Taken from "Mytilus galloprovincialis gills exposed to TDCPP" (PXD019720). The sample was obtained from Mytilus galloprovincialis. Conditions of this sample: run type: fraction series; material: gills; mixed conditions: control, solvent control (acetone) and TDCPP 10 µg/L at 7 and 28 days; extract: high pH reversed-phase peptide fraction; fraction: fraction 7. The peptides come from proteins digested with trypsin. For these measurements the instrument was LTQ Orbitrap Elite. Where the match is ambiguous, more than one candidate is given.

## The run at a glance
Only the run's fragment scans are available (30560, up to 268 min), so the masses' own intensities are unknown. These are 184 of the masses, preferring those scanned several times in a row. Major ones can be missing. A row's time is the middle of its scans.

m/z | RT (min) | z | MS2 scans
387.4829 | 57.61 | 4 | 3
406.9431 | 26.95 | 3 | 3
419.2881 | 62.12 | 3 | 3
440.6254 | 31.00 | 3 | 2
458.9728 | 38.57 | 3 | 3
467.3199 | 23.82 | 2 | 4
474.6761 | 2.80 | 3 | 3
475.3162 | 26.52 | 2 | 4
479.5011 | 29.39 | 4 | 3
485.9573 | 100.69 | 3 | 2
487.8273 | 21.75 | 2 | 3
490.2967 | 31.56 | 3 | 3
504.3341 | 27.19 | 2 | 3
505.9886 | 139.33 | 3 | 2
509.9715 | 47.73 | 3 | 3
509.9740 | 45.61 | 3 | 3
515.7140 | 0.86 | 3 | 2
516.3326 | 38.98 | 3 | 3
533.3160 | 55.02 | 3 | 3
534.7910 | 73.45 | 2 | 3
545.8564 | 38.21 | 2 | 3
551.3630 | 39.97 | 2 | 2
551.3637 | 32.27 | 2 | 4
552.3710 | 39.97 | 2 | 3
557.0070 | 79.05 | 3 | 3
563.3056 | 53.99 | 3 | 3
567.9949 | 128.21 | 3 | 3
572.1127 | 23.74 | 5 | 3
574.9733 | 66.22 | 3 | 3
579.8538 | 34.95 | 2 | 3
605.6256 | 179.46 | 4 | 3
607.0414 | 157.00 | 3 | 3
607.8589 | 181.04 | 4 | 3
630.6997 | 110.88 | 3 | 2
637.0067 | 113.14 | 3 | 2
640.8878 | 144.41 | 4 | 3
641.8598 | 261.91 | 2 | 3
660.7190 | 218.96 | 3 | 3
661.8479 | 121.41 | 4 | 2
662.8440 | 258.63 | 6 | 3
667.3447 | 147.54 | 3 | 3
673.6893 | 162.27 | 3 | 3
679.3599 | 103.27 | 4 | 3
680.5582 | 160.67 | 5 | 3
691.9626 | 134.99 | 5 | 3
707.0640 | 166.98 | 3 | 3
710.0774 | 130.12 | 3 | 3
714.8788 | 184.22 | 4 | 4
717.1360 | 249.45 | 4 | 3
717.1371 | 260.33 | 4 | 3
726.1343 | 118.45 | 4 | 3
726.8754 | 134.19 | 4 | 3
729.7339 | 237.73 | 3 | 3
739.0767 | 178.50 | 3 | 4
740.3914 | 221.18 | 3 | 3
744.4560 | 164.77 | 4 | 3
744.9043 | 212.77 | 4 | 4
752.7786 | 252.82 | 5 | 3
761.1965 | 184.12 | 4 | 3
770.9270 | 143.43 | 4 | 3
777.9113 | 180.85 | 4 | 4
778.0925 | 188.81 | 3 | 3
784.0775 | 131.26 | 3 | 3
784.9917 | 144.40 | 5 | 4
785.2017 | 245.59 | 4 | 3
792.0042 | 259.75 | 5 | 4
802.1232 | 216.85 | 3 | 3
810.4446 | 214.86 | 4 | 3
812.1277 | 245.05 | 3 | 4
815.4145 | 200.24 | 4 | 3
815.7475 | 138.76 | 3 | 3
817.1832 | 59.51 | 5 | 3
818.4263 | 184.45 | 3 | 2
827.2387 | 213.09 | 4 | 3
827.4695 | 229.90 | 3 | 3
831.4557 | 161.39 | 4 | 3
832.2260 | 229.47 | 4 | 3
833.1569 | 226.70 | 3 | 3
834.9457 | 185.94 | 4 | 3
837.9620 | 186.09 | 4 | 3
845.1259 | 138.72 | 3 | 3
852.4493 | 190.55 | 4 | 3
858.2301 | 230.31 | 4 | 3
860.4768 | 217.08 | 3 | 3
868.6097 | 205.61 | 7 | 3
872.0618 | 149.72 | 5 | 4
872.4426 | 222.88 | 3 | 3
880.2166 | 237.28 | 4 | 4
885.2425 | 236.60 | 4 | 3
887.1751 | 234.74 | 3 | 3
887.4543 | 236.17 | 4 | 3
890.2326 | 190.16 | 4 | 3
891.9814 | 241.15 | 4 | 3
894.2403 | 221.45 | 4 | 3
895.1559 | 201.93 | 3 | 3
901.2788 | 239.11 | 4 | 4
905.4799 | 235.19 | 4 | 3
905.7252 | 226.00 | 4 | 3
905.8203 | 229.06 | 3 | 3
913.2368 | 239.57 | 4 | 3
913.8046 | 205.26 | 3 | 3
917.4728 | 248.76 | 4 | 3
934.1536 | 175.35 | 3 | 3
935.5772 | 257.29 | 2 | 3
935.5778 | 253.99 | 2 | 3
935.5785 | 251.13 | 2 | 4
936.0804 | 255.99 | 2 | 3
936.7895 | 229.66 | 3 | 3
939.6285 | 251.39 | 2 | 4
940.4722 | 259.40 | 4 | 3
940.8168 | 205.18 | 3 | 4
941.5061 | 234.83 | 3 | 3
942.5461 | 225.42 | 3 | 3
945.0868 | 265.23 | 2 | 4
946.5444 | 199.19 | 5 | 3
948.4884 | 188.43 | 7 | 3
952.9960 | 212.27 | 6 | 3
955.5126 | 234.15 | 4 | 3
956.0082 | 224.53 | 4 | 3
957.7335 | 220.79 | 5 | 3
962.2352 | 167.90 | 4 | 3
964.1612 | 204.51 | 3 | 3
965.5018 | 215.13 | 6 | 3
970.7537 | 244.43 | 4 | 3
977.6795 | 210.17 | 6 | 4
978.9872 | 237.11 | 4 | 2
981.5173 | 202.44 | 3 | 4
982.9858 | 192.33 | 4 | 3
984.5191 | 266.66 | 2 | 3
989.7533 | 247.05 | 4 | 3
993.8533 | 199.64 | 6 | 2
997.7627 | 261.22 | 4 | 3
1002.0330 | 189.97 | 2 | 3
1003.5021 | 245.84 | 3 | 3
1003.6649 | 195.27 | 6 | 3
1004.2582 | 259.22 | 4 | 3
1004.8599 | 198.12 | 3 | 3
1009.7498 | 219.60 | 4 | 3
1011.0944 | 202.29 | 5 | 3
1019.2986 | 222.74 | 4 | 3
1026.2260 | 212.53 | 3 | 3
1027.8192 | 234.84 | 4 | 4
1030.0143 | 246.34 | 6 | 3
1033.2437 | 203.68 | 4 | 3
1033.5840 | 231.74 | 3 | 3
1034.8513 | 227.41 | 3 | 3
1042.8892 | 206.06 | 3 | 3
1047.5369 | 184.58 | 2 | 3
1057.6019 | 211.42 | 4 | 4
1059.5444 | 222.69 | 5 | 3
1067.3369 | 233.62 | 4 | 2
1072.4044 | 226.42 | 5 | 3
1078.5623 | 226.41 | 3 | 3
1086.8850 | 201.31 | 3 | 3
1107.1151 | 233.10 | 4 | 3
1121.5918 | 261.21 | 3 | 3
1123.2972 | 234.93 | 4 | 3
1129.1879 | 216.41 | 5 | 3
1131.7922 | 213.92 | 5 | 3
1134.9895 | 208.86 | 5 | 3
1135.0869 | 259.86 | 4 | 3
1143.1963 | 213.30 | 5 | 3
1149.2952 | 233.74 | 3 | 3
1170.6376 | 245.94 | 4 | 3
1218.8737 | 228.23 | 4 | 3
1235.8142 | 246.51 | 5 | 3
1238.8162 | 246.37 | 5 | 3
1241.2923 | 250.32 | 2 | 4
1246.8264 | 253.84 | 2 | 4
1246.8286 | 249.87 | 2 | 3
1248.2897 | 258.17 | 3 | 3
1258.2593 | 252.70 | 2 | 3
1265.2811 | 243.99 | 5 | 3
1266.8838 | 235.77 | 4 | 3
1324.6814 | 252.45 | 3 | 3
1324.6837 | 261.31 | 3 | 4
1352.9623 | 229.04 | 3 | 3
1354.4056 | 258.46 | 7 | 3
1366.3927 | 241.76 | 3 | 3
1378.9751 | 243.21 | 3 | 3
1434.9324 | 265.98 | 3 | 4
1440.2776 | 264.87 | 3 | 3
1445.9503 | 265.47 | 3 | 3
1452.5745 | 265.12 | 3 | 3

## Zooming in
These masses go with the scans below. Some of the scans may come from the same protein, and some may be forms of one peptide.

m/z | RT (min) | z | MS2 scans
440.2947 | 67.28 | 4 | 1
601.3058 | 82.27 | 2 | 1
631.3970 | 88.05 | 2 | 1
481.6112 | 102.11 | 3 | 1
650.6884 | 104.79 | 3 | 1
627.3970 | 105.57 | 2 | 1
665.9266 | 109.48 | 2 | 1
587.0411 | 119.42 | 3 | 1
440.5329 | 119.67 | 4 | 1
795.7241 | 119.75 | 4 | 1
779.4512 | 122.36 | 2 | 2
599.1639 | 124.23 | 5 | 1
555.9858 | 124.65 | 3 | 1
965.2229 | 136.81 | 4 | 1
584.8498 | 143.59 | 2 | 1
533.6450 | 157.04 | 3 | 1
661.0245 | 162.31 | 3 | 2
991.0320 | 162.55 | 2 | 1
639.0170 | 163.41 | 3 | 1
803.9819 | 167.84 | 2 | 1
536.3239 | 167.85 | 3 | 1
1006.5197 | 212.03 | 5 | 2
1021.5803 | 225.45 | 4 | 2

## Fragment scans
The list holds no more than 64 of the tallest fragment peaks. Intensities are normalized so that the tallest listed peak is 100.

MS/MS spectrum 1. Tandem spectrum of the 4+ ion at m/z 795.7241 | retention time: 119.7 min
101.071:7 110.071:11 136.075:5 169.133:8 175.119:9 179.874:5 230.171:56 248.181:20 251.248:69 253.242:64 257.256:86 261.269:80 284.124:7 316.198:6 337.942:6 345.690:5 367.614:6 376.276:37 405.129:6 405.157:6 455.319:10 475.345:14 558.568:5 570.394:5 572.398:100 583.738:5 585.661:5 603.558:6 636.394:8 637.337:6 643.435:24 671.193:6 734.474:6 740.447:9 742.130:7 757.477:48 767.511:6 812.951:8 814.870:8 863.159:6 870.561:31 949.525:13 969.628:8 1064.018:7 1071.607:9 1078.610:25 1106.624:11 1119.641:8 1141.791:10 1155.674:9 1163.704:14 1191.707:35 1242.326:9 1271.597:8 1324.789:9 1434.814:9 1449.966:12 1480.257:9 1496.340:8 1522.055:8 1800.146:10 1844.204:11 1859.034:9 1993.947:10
Fragment assignments: 376.276 y1 +K(tmt); 475.345 y2 +V; 572.398 y3 +P; 643.435 y4 +A; 757.477 y5 +N; 870.561 y6 +L; 969.628 y7 +V; 1078.610 b6; 1191.707 b7 +I; 740.447 y5-NH3; 1163.704 a7; 284.124 int PAD; 230.171 intact tag
Call: (tmt)-K(tmt)TESSSIPK(tmt)PNPADAVLNAPVK(tmt) (prob. 0.90)
Protein: Suppressor of G2 allele of SKP1 (MGAL_10B030824, A0A8B6CGZ7)

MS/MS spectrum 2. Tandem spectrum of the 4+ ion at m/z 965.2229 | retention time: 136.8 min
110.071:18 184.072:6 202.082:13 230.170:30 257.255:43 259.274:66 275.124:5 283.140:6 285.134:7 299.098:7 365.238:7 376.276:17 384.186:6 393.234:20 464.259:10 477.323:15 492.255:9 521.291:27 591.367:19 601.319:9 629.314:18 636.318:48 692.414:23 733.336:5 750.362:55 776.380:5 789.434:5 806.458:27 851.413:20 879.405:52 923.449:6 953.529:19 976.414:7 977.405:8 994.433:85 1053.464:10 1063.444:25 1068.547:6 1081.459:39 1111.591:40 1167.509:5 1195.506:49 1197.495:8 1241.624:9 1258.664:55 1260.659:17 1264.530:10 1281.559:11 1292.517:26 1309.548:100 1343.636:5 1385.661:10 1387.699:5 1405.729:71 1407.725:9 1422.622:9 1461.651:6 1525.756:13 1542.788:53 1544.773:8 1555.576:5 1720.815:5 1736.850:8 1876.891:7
Fragment assignments: 376.276 y1 +K(tmt); 477.323 y2 +T; 591.367 y3 +N; 393.234 b1 +(tmt)-Y; 521.291 b2 +Q; 636.318 b3 +D; 750.362 b4 +N; 879.405 b5 +E; 994.433 b6 +D; 1081.459 b7 +S; 1195.506 b8 +N; 1309.548 b9 +N; 1422.622 b10 +I; 733.336 b4-NH3; 976.414 b6-H2O; 977.405 b6-NH3; 1063.444 b7-H2O; 1292.517 b9-NH3; 365.238 a1; 851.413 a5; 1053.464 a7; 1167.509 a8; 1281.559 a9; 184.072 int SN-H2O; 202.082 int SN; 275.124 int HH; 285.134 int HF; 492.255 int PSIGH; 629.314 int PSIGHH; 110.071 Imm-H; 230.170 intact tag
Call: (tmt)-YQDNEDSNNIN(deam)SVTPSIGHHFFGTFGRNTK(tmt) at M+2 (prob. 0.70); alternatively (tmt)-YQDNEDSNNINSVTPSIGHHFFGTFGRN(deam)TK(tmt) at M+2 (prob. 0.10); alternatively (tmt)-YQDNEDSNNINSVTPSIGHHFFGTFGRNTK(tmt) at M+3 (prob. 0.10)
Either deamidation, or the instrument picked a heavier isotope.
Protein: Apextrin C-terminal domain-containing protein (AM593_05887, A0A3L5TUU9)

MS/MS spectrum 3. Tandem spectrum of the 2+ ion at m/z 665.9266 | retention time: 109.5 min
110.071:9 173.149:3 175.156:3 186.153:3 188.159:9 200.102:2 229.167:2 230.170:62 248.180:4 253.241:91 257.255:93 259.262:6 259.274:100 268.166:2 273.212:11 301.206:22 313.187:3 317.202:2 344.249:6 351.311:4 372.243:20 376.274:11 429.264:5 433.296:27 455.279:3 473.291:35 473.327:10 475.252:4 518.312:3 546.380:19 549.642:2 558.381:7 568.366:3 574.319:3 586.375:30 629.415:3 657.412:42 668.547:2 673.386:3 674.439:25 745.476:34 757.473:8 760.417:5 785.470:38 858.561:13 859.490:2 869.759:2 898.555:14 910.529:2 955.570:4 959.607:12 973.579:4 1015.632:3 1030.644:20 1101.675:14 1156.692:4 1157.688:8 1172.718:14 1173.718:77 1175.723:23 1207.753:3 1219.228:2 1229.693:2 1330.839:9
Fragment assignments: 376.274 y1 +K(tmt); 433.296 y2 +G; 546.380 y3 +L; 674.439 y4 +Q; 745.476 y5 +A; 858.561 y6 +L; 959.607 y7 +T; 1030.644 y8 +A; 301.206 b1 +(tmt)-A; 372.243 b2 +A; 473.291 b3 +T; 586.375 b4 +L; 657.412 b5 +A; 785.470 b6 +Q; 898.555 b7 +L; 955.570 b8 +G; 455.279 b3-H2O; 568.366 b4-H2O; 273.212 a1; 344.249 a2; 558.381 a4; 629.415 a5; 757.473 a6; 1330.839 precursor; 313.187 int LAQ; 230.170 intact tag
Call: (tmt)-AATLAQLGK(tmt) (prob. 0.99)
Protein: receptor protein-tyrosine kinase (MGAL_10B044422, A0A8B6DH21)
Another precursor seems to contribute: (tmt)-MNVVSVPK(tmt) (2+), giving 473.327 y2; 475.252 b2; 574.319 b3; 673.386 b4; 760.417 b5; 859.490 b6

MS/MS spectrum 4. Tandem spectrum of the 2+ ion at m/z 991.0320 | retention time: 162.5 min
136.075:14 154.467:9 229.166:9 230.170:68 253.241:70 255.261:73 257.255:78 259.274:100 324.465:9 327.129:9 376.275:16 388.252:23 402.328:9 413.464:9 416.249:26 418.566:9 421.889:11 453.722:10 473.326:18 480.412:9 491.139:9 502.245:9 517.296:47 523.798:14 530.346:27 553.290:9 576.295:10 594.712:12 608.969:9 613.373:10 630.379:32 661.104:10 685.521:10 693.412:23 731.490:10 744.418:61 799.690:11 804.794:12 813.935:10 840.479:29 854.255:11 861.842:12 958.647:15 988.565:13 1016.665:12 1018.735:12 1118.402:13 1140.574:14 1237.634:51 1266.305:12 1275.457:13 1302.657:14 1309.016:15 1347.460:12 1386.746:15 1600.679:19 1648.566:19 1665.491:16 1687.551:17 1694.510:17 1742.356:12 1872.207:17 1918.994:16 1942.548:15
Fragment assignments: 376.275 y1 +K(tmt); 473.326 y2 +P; 530.346 y3 +G; 693.412 y4 +Y; 840.479 y5 +F; 1237.634 y10; 416.249 b1 +(tmt)-W; 517.296 b2 +T; 630.379 b3 +L; 744.418 b4 +N; 388.252 a1; 327.129 int PGDG; 136.075 Imm-Y; 230.170 intact tag
Call: (tmt)-WTLNPGDGAFYGPK(tmt) (prob. 0.99)
Protein: threonine--tRNA ligase (MGAL_10B042601, A0A8B6C556)

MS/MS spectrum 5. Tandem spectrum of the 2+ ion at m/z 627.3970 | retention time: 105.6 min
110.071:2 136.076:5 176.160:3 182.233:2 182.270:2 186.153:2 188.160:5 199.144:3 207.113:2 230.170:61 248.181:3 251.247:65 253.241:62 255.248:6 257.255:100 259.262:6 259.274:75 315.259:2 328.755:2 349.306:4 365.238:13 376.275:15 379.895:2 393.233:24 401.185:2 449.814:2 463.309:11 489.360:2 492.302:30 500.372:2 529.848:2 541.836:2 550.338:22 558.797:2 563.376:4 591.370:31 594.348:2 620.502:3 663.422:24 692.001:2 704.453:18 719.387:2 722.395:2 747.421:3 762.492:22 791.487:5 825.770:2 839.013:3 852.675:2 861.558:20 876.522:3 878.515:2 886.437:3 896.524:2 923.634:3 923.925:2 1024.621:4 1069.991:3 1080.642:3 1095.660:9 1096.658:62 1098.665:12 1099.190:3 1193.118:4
Fragment assignments: 376.275 y1 +K(tmt); 463.309 y2 +S; 550.338 y3 +S; 663.422 y4 +L; 762.492 y5 +V; 861.558 y6 +V; 393.233 b1 +(tmt)-Y; 492.302 b2 +V; 591.370 b3 +V; 704.453 b4 +L; 791.487 b5 +S; 878.515 b6 +S; 365.238 a1; 563.376 a3; 136.076 Imm-Y; 230.170 intact tag
Call: (tmt)-YVVLSSK(tmt) (prob. 0.99)
Protein: alpha-L-fucosidase (MGAL_10B042384, A0A8B6GFK4)

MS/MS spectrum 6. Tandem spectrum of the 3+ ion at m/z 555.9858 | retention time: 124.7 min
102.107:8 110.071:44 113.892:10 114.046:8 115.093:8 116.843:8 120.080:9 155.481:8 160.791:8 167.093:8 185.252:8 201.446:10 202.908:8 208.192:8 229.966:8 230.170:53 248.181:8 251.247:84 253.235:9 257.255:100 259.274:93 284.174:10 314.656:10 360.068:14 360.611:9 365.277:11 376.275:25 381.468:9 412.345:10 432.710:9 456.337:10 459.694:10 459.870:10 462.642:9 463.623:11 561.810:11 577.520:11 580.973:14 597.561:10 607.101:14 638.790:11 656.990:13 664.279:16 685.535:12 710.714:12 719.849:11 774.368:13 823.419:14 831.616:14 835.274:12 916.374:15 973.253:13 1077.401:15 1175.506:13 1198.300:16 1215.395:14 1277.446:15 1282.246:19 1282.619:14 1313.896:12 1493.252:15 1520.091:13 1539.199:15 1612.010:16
Fragment assignments: no assignments
Call: unassigned

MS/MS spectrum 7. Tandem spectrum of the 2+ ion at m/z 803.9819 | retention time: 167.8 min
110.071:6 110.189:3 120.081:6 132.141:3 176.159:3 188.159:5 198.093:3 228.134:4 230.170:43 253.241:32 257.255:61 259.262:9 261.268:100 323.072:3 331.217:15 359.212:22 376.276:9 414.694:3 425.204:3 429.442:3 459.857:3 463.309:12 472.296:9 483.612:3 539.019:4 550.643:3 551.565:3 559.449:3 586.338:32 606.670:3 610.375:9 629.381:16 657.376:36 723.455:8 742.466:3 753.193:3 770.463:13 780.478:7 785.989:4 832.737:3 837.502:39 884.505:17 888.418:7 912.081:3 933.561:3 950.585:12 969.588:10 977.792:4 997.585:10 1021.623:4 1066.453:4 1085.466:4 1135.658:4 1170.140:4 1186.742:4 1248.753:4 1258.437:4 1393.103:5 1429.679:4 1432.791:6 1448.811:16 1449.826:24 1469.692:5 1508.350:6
Fragment assignments: 376.276 y1 +K(tmt); 463.309 y2 +S; 610.375 y3 +F; 723.455 y4 +L; 780.478 y5 +G; 837.502 y6 +G; 950.585 y7 +I; 1021.623 y8 +A; 1135.658 y9 +N; 1248.753 y10 +L; 359.212 b1 +(tmt)-E; 472.296 b2 +L; 586.338 b3 +N; 657.376 b4 +A; 770.463 b5 +I; 884.505 b7 +GG; 997.585 b8 +L; 933.561 y7-NH3; 331.217 a1; 629.381 a4; 742.466 a5; 969.588 a8; 228.134 int IGG; 120.081 Imm-F; 230.170 intact tag
Call: (tmt)-ELNAIGGLFSK(tmt) (prob. 0.99)
Protein: Uncharacterized protein (MGAL_10B063474, A0A8B6DMY0)

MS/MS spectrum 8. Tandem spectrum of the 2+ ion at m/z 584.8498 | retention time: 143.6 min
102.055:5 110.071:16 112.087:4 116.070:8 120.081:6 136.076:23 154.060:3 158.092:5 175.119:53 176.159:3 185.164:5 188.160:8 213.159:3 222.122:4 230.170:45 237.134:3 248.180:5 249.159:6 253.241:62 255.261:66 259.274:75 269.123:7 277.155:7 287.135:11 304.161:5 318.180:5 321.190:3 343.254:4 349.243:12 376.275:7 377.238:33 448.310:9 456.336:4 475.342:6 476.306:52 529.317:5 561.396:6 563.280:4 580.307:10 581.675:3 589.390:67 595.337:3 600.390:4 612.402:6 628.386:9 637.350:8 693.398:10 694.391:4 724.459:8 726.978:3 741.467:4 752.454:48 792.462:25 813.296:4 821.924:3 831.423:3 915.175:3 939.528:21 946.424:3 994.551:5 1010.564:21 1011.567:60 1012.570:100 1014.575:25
Fragment assignments: 175.119 y1 +R; 304.161 y2 +E; 580.307 y4 +YI; 693.398 y5 +I; 792.462 y6 +V; 377.238 b1 +(tmt)-F; 476.306 b2 +V; 589.390 b3 +I; 752.454 b4 +Y; 158.092 y1-NH3; 287.135 y2-NH3; 563.280 y4-NH3; 349.243 a1; 448.310 a2; 561.396 a3; 724.459 a4; 102.055 Imm-E; 112.087 Imm-R-NH3; 120.081 Imm-F; 136.076 Imm-Y; 230.170 intact tag
Call: (tmt)-FVIYIER (prob. 0.99)
Protein: KOW domain-containing protein (MGAL_10B092394B, A0A8B6C7M5)

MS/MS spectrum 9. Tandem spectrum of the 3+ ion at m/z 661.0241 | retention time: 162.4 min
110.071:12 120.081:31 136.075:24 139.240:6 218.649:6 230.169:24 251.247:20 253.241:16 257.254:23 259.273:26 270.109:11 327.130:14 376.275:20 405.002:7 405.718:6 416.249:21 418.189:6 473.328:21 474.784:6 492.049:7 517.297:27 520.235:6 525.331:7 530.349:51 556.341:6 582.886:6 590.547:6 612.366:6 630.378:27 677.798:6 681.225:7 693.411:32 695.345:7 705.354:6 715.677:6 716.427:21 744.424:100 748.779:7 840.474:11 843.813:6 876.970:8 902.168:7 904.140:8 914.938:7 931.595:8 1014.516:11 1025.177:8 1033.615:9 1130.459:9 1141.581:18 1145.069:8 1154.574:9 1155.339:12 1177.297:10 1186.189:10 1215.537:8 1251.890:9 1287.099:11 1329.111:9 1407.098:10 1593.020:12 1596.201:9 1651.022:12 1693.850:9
The same neutral mass as scan 4, at another charge and at about the same time. The peaks in common include that scan's b2, b3, b4, y1, y2, y3, y4 and y5.
Fragment assignments: 376.275 y1 +K(tmt); 473.328 y2 +P; 530.349 y3 +G; 693.411 y4 +Y; 840.474 y5 +F; 416.249 b1 +(tmt)-W; 517.297 b2 +T; 630.378 b3 +L; 744.424 b4 +N; 1141.581 b9; 612.366 b3-H2O; 716.427 a4; 270.109 int PGD; 327.130 int PGDG; 120.081 Imm-F; 136.075 Imm-Y; 230.169 intact tag
Call: (tmt)-WTLNPGDGAFYGPK(tmt) (prob. 0.99)
Protein: threonine--tRNA ligase (MGAL_10B042601, A0A8B6C556)

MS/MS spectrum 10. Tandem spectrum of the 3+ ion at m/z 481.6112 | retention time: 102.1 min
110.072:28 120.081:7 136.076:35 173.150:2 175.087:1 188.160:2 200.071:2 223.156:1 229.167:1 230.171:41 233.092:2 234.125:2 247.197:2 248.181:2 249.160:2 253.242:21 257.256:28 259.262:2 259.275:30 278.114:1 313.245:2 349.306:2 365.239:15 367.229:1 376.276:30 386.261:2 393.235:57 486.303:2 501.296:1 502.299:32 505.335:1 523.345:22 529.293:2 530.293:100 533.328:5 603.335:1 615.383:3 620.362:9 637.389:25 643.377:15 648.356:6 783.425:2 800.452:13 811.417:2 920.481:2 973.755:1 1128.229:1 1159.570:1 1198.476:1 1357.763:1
Fragment assignments: 376.276 y1 +K(tmt); 523.345 y2 +F; 637.389 y3 +N; 800.452 y4 +Y; 393.235 b1 +(tmt)-Y; 530.293 b2 +H; 643.377 b3 +L; 920.481 b5 +YN; 505.335 y2-H2O; 620.362 y3-NH3; 783.425 y4-NH3; 365.239 a1; 502.299 a2; 615.383 a3; 278.114 int YN; 110.072 Imm-H; 120.081 Imm-F; 136.076 Imm-Y; 230.171 intact tag
Call: (tmt)-YHLYNFK(tmt) (prob. 0.99)
Protein: Twinfilin (MGAL_10B039668, A0A8B6C4B5)

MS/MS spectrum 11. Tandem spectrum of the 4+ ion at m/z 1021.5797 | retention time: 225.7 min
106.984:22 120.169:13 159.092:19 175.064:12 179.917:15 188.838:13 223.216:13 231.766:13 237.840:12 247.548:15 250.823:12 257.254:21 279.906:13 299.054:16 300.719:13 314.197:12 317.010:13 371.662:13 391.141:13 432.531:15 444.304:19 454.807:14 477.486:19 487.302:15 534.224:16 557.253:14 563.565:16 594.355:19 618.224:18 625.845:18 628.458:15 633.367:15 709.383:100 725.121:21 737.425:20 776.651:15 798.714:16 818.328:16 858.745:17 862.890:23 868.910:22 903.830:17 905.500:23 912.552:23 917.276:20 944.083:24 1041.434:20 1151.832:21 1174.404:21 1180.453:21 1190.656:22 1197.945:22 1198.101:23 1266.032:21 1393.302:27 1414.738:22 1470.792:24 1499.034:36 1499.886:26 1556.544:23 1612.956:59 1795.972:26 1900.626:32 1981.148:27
Fragment assignments: 912.552 y8; 1499.886 y11 +ETK(tmt); 1612.956 y12 +L; 594.355 b3 +(tmt)-NLH; 709.383 b4 +D; 905.500 b6 +PV; 1190.656 b8 +WV; 159.092 Imm-W
Call: (tmt)-NLHDPVWVLQNNQAAVTVEILETK(tmt)PLLESVVR (prob. 0.60); alternatively none of these (prob. 0.40)
Protein: Protocadherin Fat 4 (MGAL_10B063064, A0A8B6DLH2), if the peptide is right

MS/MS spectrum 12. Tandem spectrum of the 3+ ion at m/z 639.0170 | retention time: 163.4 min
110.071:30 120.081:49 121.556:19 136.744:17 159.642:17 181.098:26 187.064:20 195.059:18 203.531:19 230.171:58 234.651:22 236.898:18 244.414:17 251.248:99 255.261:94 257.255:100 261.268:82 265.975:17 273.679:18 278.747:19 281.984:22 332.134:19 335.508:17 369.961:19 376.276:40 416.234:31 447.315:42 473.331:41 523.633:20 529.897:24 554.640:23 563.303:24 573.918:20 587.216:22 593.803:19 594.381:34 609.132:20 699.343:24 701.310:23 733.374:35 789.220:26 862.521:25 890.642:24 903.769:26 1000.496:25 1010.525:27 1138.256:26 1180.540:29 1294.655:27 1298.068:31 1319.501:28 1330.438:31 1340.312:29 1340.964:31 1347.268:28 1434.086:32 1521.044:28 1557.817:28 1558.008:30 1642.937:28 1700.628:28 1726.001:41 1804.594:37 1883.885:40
Fragment assignments: 376.276 y1 +K(tmt); 447.315 y2 +A; 594.381 y3 +F; 416.234 b2 +(tmt)-AD; 563.303 b3 +F; 733.374 b5-H2O; 120.081 Imm-F; 230.171 intact tag
Call: (tmt)-ADFSTFPTPQFAK(tmt) (prob. 0.60); alternatively none of these (prob. 0.40)
Protein: KOW domain-containing protein (MGAL_10B092394B, A0A8B6C7M5), if the peptide is right

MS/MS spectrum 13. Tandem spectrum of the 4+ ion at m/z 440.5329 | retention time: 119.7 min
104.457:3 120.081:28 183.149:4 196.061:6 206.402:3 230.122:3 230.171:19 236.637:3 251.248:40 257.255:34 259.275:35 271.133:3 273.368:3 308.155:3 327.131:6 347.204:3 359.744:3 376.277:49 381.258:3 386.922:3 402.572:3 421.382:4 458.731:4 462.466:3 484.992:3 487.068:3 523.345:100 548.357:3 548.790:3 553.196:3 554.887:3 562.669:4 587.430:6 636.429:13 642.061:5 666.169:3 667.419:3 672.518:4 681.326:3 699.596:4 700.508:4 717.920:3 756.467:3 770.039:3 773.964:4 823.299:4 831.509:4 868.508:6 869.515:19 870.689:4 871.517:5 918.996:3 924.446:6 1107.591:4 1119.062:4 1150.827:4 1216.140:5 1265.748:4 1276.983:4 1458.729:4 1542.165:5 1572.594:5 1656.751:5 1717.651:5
Fragment assignments: 376.277 y1 +K(tmt); 523.345 y2 +F; 636.429 y3 +L; 587.430 b1 +(tmt)-K(tmt); 700.508 b2 +L; 672.518 a2; 327.131 int PND; 120.081 Imm-F; 230.171 intact tag
Call: (tmt)-K(tmt)LPNDPLFK(tmt) (prob. 0.95)
Protein: Citrate synthase (MGAL_10B048303, A0A8B6C153)

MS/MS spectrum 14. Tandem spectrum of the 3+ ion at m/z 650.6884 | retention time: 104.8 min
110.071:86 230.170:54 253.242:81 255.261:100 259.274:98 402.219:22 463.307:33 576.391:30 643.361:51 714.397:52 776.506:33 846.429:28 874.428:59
Fragment assignments: 463.307 y2 +SK(tmt); 576.391 y3 +I; 776.506 y5 +SI; 402.219 b2 +(tmt)-GD; 643.361 b4 +IQ; 714.397 b5 +A; 874.428 b6 +C(cam); 846.429 a6; 110.071 Imm-H; 230.170 intact tag
Call: (tmt)-GDIQAC(cam)HYSIISK(tmt) (prob. 0.99)
Protein: EF-hand domain-containing protein (MGAL_10B075058, A0A8B6H932)

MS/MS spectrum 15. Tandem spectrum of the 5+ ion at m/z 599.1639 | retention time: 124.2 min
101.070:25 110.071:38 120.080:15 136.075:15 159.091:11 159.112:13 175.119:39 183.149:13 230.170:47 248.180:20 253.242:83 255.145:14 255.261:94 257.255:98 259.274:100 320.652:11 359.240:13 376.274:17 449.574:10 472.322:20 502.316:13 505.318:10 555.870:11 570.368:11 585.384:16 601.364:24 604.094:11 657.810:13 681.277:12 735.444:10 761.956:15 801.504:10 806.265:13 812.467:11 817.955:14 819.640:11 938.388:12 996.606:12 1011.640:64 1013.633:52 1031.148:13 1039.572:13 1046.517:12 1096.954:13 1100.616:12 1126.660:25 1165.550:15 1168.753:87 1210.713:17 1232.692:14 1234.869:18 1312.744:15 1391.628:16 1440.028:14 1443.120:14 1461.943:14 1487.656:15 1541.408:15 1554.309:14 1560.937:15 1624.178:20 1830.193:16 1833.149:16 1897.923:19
Fragment assignments: 175.119 y1 +R; 359.240 y3 +IA; 472.322 y4 +L; 601.364 y5 +E; 1168.753 y8 +PIK(tmt); 735.444 y11++ +SVD; 570.368 b6++; 761.956 b10++; 1039.572 y17-NH3++; 101.070 Imm-Q; 230.170 intact tag
Call: (tmt)-RK(tmt)PGLEPASQSVDPIK(tmt)ELIAR (prob. 0.90)
Protein: KOW domain-containing protein (MGAL_10B092394B, A0A8B6C7M5)

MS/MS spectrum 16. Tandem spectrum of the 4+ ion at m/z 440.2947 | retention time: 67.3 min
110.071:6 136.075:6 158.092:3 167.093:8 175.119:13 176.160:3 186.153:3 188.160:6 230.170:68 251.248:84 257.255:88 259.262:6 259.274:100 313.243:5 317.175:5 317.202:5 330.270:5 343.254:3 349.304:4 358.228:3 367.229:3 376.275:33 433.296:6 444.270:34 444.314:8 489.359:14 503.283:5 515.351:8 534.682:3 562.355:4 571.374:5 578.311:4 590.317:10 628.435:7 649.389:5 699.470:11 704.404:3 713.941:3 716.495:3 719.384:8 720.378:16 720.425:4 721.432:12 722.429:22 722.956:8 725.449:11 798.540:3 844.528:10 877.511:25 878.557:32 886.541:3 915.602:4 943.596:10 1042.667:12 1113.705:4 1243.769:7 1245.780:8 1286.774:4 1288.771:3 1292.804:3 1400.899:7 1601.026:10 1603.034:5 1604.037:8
Fragment assignments: 376.275 y1 +K(tmt); 716.495 y4 +ALR; 358.228 b1 +(tmt)-Q; 844.528 b3 +K(tmt)E; 943.596 b4 +V; 1042.667 b5 +V; 1113.705 b6 +A; 515.351 y2-NH3; 628.435 y3-NH3; 699.470 y4-NH3; 798.540 y5-NH3; 915.602 a4; 230.170 intact tag
Call: (tmt)-QK(tmt)EVVALRK(tmt) (prob. 0.90)
Protein: Citrate synthase (MGAL_10B048303, A0A8B6C153)

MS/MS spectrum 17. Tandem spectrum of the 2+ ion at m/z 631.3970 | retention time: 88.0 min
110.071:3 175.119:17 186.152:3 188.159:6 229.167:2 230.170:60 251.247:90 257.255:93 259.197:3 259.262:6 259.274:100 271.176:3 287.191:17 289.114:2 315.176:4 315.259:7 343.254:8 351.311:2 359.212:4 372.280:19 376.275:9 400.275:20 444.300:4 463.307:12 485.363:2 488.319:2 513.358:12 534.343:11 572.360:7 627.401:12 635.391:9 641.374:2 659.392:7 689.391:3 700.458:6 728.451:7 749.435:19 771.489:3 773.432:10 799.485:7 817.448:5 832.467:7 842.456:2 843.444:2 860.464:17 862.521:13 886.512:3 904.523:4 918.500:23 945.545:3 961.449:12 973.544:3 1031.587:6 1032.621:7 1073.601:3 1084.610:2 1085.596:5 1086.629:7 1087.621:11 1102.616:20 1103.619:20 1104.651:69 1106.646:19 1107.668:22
Fragment assignments: 376.275 y1 +K(tmt); 463.307 y2 +S; 534.343 y3 +A; 635.391 y4 +T; 749.435 y5 +N; 862.521 y6 +L; 287.191 b1 +(tmt)-G; 400.275 b2 +I; 513.358 b3 +L; 627.401 b4 +N; 728.451 b5 +T; 799.485 b6 +A; 886.512 b7 +S; 259.197 a1; 372.280 a2; 485.363 a3; 700.458 a5; 771.489 a6; 230.170 intact tag
Call: (tmt)-GILNTASK(tmt) (prob. 0.95)
Protein: TIR domain-containing protein (MGAL_10B013176, A0A8B6DNE6)
Another precursor seems to contribute: (tmt)-ITQSNSILR (2+), giving 175.119 y1; 444.300 b2; 488.319 y4; 572.360 b3; 659.392 b4; 689.391 y6; 773.432 b5; 817.448 y7; 860.464 b6; 918.500 y8; 973.544 b7; 1086.629 b8

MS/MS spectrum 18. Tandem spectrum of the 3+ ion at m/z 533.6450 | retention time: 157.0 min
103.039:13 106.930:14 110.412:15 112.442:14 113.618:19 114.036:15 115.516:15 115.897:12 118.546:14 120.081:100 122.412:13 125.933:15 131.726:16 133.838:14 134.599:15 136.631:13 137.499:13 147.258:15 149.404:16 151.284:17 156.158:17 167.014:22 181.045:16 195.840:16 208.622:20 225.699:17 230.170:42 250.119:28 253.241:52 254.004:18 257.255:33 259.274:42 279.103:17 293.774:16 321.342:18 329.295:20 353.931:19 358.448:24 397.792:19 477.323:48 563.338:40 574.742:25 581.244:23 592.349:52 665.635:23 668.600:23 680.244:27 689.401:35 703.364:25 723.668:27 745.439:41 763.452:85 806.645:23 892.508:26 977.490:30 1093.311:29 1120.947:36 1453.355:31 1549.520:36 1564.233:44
Fragment assignments: 477.323 y2 +TK(tmt); 592.349 y3 +D; 689.401 y4 +P; 563.338 b3 +(tmt)-IYG; 763.452 b5 +IS; 745.439 b5-H2O; 892.508 b6-H2O; 120.081 Imm-F; 230.170 intact tag
Call: (tmt)-IYGISFPDTK(tmt) (prob. 0.99)
Protein: threonine--tRNA ligase (MGAL_10B042601, A0A8B6C556)

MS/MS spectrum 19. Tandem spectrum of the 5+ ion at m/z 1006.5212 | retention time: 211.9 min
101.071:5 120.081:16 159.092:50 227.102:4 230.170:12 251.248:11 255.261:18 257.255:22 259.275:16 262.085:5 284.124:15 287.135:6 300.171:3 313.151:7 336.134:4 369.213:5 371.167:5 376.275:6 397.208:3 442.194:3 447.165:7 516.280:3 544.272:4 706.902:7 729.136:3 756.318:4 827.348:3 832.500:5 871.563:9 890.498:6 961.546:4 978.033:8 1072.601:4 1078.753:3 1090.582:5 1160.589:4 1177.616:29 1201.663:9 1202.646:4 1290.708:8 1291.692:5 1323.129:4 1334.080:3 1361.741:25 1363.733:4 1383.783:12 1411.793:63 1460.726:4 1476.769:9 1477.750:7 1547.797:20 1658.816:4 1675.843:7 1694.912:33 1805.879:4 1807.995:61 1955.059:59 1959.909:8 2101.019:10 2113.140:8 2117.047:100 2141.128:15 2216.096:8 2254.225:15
Fragment assignments: 832.500 y4; 961.546 y5 +E; 1090.582 y6 +E; 1177.616 y7 +S; 1290.708 y8 +I; 1361.741 y9 +A; 1476.769 y10 +D; 1547.797 y11 +A; 1675.843 y12 +Q; 2117.047 y16; 2216.096 y17 +V; 1072.601 b7; 1201.663 b8 +E; 1411.793 b10 +PL; 1694.912 b13 +PEG; 1807.995 b14 +L; 1955.059 b15 +F; 978.033 b15++; 2141.128 b16 +W; 2254.225 b17 +L; 1160.589 y7-NH3; 1658.816 y12-NH3; 1323.129 y21-NH3++; 2113.140 a16; 227.102 int EP; 262.085 int C(cam)T; 284.124 int PEG; 287.135 int TGQ; 300.171 int WL; 313.151 int PSQ; 397.208 int LPEG; 442.194 int PSQE; 447.165 int C(cam)TGQ; 101.071 Imm-Q; 120.081 Imm-F; 159.092 Imm-W; 230.170 intact tag
Call: (tmt)-GNAGK(tmt)GEEPLPEGLFWLLC(cam)TGQVPSQEQADAISEEWNK(tmt)R (prob. 0.99)
Protein: Citrate synthase (MGAL_10B048303, A0A8B6C153)

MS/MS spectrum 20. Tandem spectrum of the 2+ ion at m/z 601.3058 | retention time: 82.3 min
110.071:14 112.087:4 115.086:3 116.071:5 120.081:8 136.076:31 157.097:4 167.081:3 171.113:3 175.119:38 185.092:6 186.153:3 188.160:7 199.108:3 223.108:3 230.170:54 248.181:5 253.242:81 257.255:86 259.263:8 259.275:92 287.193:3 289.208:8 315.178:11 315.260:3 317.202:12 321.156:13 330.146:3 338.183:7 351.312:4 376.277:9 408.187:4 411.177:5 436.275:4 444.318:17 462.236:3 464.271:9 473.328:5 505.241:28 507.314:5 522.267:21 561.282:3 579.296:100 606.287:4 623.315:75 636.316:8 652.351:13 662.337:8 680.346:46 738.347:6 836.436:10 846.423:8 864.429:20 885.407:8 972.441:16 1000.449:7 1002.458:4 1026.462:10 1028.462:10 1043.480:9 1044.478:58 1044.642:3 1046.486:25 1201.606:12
Fragment assignments: 175.119 y1 +R; 338.183 y2 +Y; 522.267 y4 +PS; 623.315 y5 +T; 738.347 y6 +D; 885.407 y7 +F; 317.202 b1 +(tmt)-S; 464.271 b2 +F; 579.296 b3 +D; 680.346 b4 +T; 864.429 b6 +PS; 321.156 y2-NH3; 408.187 y3-NH3; 505.241 y4-NH3; 606.287 y5-NH3; 561.282 b3-H2O; 662.337 b4-H2O; 846.423 b6-H2O; 289.208 a1; 436.275 a2; 652.351 a4; 836.436 a6; 1201.606 precursor; 157.097 int PS-CO; 167.081 int PS-H2O; 171.113 int TP-CO; 185.092 int PS; 199.108 int TP; 112.087 Imm-R-NH3; 120.081 Imm-F; 136.076 Imm-Y; 230.170 intact tag
Call: (tmt)-SFDTPSYR (prob. 0.99)
Protein: Citrate synthase (MGAL_10B048303, A0A8B6C153)

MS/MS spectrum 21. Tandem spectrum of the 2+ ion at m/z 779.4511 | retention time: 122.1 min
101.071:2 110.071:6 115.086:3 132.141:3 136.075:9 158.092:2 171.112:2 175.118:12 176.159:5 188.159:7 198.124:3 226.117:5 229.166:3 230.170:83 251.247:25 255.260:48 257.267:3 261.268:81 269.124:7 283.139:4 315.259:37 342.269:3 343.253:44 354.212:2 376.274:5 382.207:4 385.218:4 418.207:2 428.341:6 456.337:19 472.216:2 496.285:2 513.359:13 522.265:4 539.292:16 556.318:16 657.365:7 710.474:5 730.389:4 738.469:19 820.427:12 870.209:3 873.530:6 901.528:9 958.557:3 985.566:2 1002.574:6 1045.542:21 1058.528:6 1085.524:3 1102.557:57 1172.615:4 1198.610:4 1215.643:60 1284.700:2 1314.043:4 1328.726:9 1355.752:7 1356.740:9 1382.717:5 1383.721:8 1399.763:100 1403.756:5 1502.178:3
Fragment assignments: 175.118 y1 +R; 556.318 y5; 657.365 y6 +T; 820.427 y7 +Y; 1045.542 y9 +PQ; 1102.557 y10 +G; 1215.643 y11 +I; 343.253 b1 +(tmt)-I; 456.337 b2 +I; 513.359 b3 +G; 738.469 b5 +PQ; 901.528 b6 +Y; 1002.574 b7 +T; 158.092 y1-NH3; 385.218 y3-NH3; 539.292 y5-NH3; 1085.524 y10-NH3; 1198.610 y11-NH3; 315.259 a1; 428.341 a2; 710.474 a5; 873.530 a6; 171.112 int IG; 198.124 int PQ-CO; 226.117 int PQ; 269.124 int PGN; 283.139 int GPQ; 382.207 int PGNL; 101.071 Imm-Q; 136.075 Imm-Y; 230.170 intact tag
Call: (tmt)-IIGPQYTPGNLR (prob. 0.99)
Protein: Uncharacterized protein (MGAL_10B063474, A0A8B6DMY0)

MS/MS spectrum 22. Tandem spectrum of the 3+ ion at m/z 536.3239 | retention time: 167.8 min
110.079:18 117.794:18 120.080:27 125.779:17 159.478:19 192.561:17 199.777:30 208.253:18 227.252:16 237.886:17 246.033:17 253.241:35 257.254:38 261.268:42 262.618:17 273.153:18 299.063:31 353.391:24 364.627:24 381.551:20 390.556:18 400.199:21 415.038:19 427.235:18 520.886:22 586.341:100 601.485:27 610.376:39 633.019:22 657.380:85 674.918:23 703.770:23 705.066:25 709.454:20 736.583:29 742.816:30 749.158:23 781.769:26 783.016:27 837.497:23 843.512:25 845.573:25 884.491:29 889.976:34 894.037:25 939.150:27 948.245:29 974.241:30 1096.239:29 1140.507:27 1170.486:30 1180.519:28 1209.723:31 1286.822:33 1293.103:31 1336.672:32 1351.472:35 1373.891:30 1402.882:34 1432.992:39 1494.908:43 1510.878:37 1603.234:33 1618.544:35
The same neutral mass as scan 7, in a different charge state and at about the same time. Shared peaks include scan 7's b3, b4, b7, y3 and y6.
Fragment assignments: 610.376 y3 +FSK(tmt); 837.497 y6 +GGL; 586.341 b3 +(tmt)-ELN; 657.380 b4 +A; 884.491 b7 +IGG; 120.080 Imm-F
Call: (tmt)-ELNAIGGLFSK(tmt) (prob. 0.95)
Protein: Uncharacterized protein (MGAL_10B063474, A0A8B6DMY0)

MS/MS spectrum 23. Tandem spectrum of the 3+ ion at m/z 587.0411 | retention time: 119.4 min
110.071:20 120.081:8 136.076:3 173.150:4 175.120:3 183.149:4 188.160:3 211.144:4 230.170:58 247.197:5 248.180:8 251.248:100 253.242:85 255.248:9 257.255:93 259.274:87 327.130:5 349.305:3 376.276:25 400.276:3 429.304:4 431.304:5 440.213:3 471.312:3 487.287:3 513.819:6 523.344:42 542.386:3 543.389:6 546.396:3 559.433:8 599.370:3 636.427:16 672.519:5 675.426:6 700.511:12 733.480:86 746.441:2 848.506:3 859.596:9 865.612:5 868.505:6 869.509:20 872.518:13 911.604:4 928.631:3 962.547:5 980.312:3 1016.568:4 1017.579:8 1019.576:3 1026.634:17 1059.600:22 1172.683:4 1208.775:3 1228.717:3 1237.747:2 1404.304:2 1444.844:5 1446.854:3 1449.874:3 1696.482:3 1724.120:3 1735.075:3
Same neutral mass as scan 13, in a different charge state and at about the same time. Shared peaks include scan 13's b2, y1, y2 and y3.
Fragment assignments: 376.276 y1 +K(tmt); 523.344 y2 +F; 636.427 y3 +L; 733.480 y4 +P; 848.506 y5 +D; 962.547 y6 +N; 1059.600 y7 +P; 1172.683 y8 +L; 700.511 b2 +(tmt)-K(tmt)L; 911.604 b4 +PN; 1026.634 b5 +D; 513.819 b5++; 559.433 a1; 672.519 a2; 327.130 int PND; 440.213 int LPND; 120.081 Imm-F; 230.170 intact tag
Call: (tmt)-K(tmt)LPNDPLFK(tmt) (prob. 0.99)
Protein: Citrate synthase (MGAL_10B048303, A0A8B6C153)

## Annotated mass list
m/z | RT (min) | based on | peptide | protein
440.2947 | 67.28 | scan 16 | (tmt)-QK(tmt)EVVALRK(tmt) | Citrate synthase (A0A8B6C153)
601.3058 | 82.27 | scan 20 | (tmt)-SFDTPSYR | Citrate synthase (A0A8B6C153)
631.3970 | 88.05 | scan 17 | (tmt)-GILNTASK(tmt) | TIR domain-containing protein (A0A8B6DNE6)
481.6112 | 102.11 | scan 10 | (tmt)-YHLYNFK(tmt) | Twinfilin (A0A8B6C4B5)
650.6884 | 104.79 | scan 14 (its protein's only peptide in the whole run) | (tmt)-GDIQAC(cam)HYSIISK(tmt) | EF-hand domain-containing protein (A0A8B6H932) (rests on one peptide)
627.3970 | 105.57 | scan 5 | (tmt)-YVVLSSK(tmt) | alpha-L-fucosidase (A0A8B6GFK4)
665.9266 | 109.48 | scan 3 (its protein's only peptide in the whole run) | (tmt)-AATLAQLGK(tmt) | receptor protein-tyrosine kinase (A0A8B6DH21) (rests on one peptide)
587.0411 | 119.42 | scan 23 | (tmt)-K(tmt)LPNDPLFK(tmt) | Citrate synthase (A0A8B6C153)
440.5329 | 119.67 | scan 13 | (tmt)-K(tmt)LPNDPLFK(tmt) | Citrate synthase (A0A8B6C153)
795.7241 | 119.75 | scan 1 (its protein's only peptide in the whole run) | (tmt)-K(tmt)TESSSIPK(tmt)PNPADAVLNAPVK(tmt) | Suppressor of G2 allele of SKP1 (A0A8B6CGZ7) (rests on one peptide)
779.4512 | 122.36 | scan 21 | (tmt)-IIGPQYTPGNLR | Uncharacterized protein (A0A8B6DMY0)
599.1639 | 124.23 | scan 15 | (tmt)-RK(tmt)PGLEPASQSVDPIK(tmt)ELIAR | KOW domain-containing protein (A0A8B6C7M5)
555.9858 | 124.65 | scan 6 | not assigned | -
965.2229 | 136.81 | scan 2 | (tmt)-YQDNEDSNNIN(deam)SVTPSIGHHFFGTFGRNTK(tmt) at M+2 (uncertain) | Apextrin C-terminal domain-containing protein (A0A3L5TUU9)
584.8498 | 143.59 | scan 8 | (tmt)-FVIYIER | KOW domain-containing protein (A0A8B6C7M5)
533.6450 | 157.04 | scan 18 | (tmt)-IYGISFPDTK(tmt) | threonine--tRNA ligase (A0A8B6C556)
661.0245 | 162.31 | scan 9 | (tmt)-WTLNPGDGAFYGPK(tmt) | threonine--tRNA ligase (A0A8B6C556)
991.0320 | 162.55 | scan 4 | (tmt)-WTLNPGDGAFYGPK(tmt) | threonine--tRNA ligase (A0A8B6C556)
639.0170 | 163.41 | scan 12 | (tmt)-ADFSTFPTPQFAK(tmt) (uncertain) | KOW domain-containing protein (A0A8B6C7M5), if the peptide is right
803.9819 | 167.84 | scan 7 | (tmt)-ELNAIGGLFSK(tmt) | Uncharacterized protein (A0A8B6DMY0)
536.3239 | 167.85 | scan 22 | (tmt)-ELNAIGGLFSK(tmt) | Uncharacterized protein (A0A8B6DMY0)
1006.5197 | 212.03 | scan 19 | (tmt)-GNAGK(tmt)GEEPLPEGLFWLLC(cam)TGQVPSQEQADAISEEWNK(tmt)R | Citrate synthase (A0A8B6C153)
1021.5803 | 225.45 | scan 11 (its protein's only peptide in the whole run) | (tmt)-NLHDPVWVLQNNQAAVTVEILETK(tmt)PLLESVVR (uncertain) | Protocadherin Fat 4 (A0A8B6DLH2), if the peptide is right (rests on one peptide)

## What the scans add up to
- Scans 4, 9 and 18: 2 peptides of threonine--tRNA ligase (MGAL_10B042601, A0A8B6C556). These scans cover residues 303-312 and 536-549 of its 728 residues.
- Scans 7, 21 and 22: 2 peptides of Uncharacterized protein (MGAL_10B063474, A0A8B6DMY0). These scans cover residues 89-99 and 226-237 of its 350 residues.
- Scans 8 and 15: 2 peptides of KOW domain-containing protein (MGAL_10B092394B, A0A8B6C7M5). These scans cover residues 110-130 and 300-306 of its 351 residues. Scan 12 may belong here too.
- Scans 13, 16, 19, 20 and 23: 4 peptides of Citrate synthase (MGAL_10B048303, A0A8B6C153). These scans cover residues 47-55, 110-148, 371-379 and 455-462 of its 469 residues.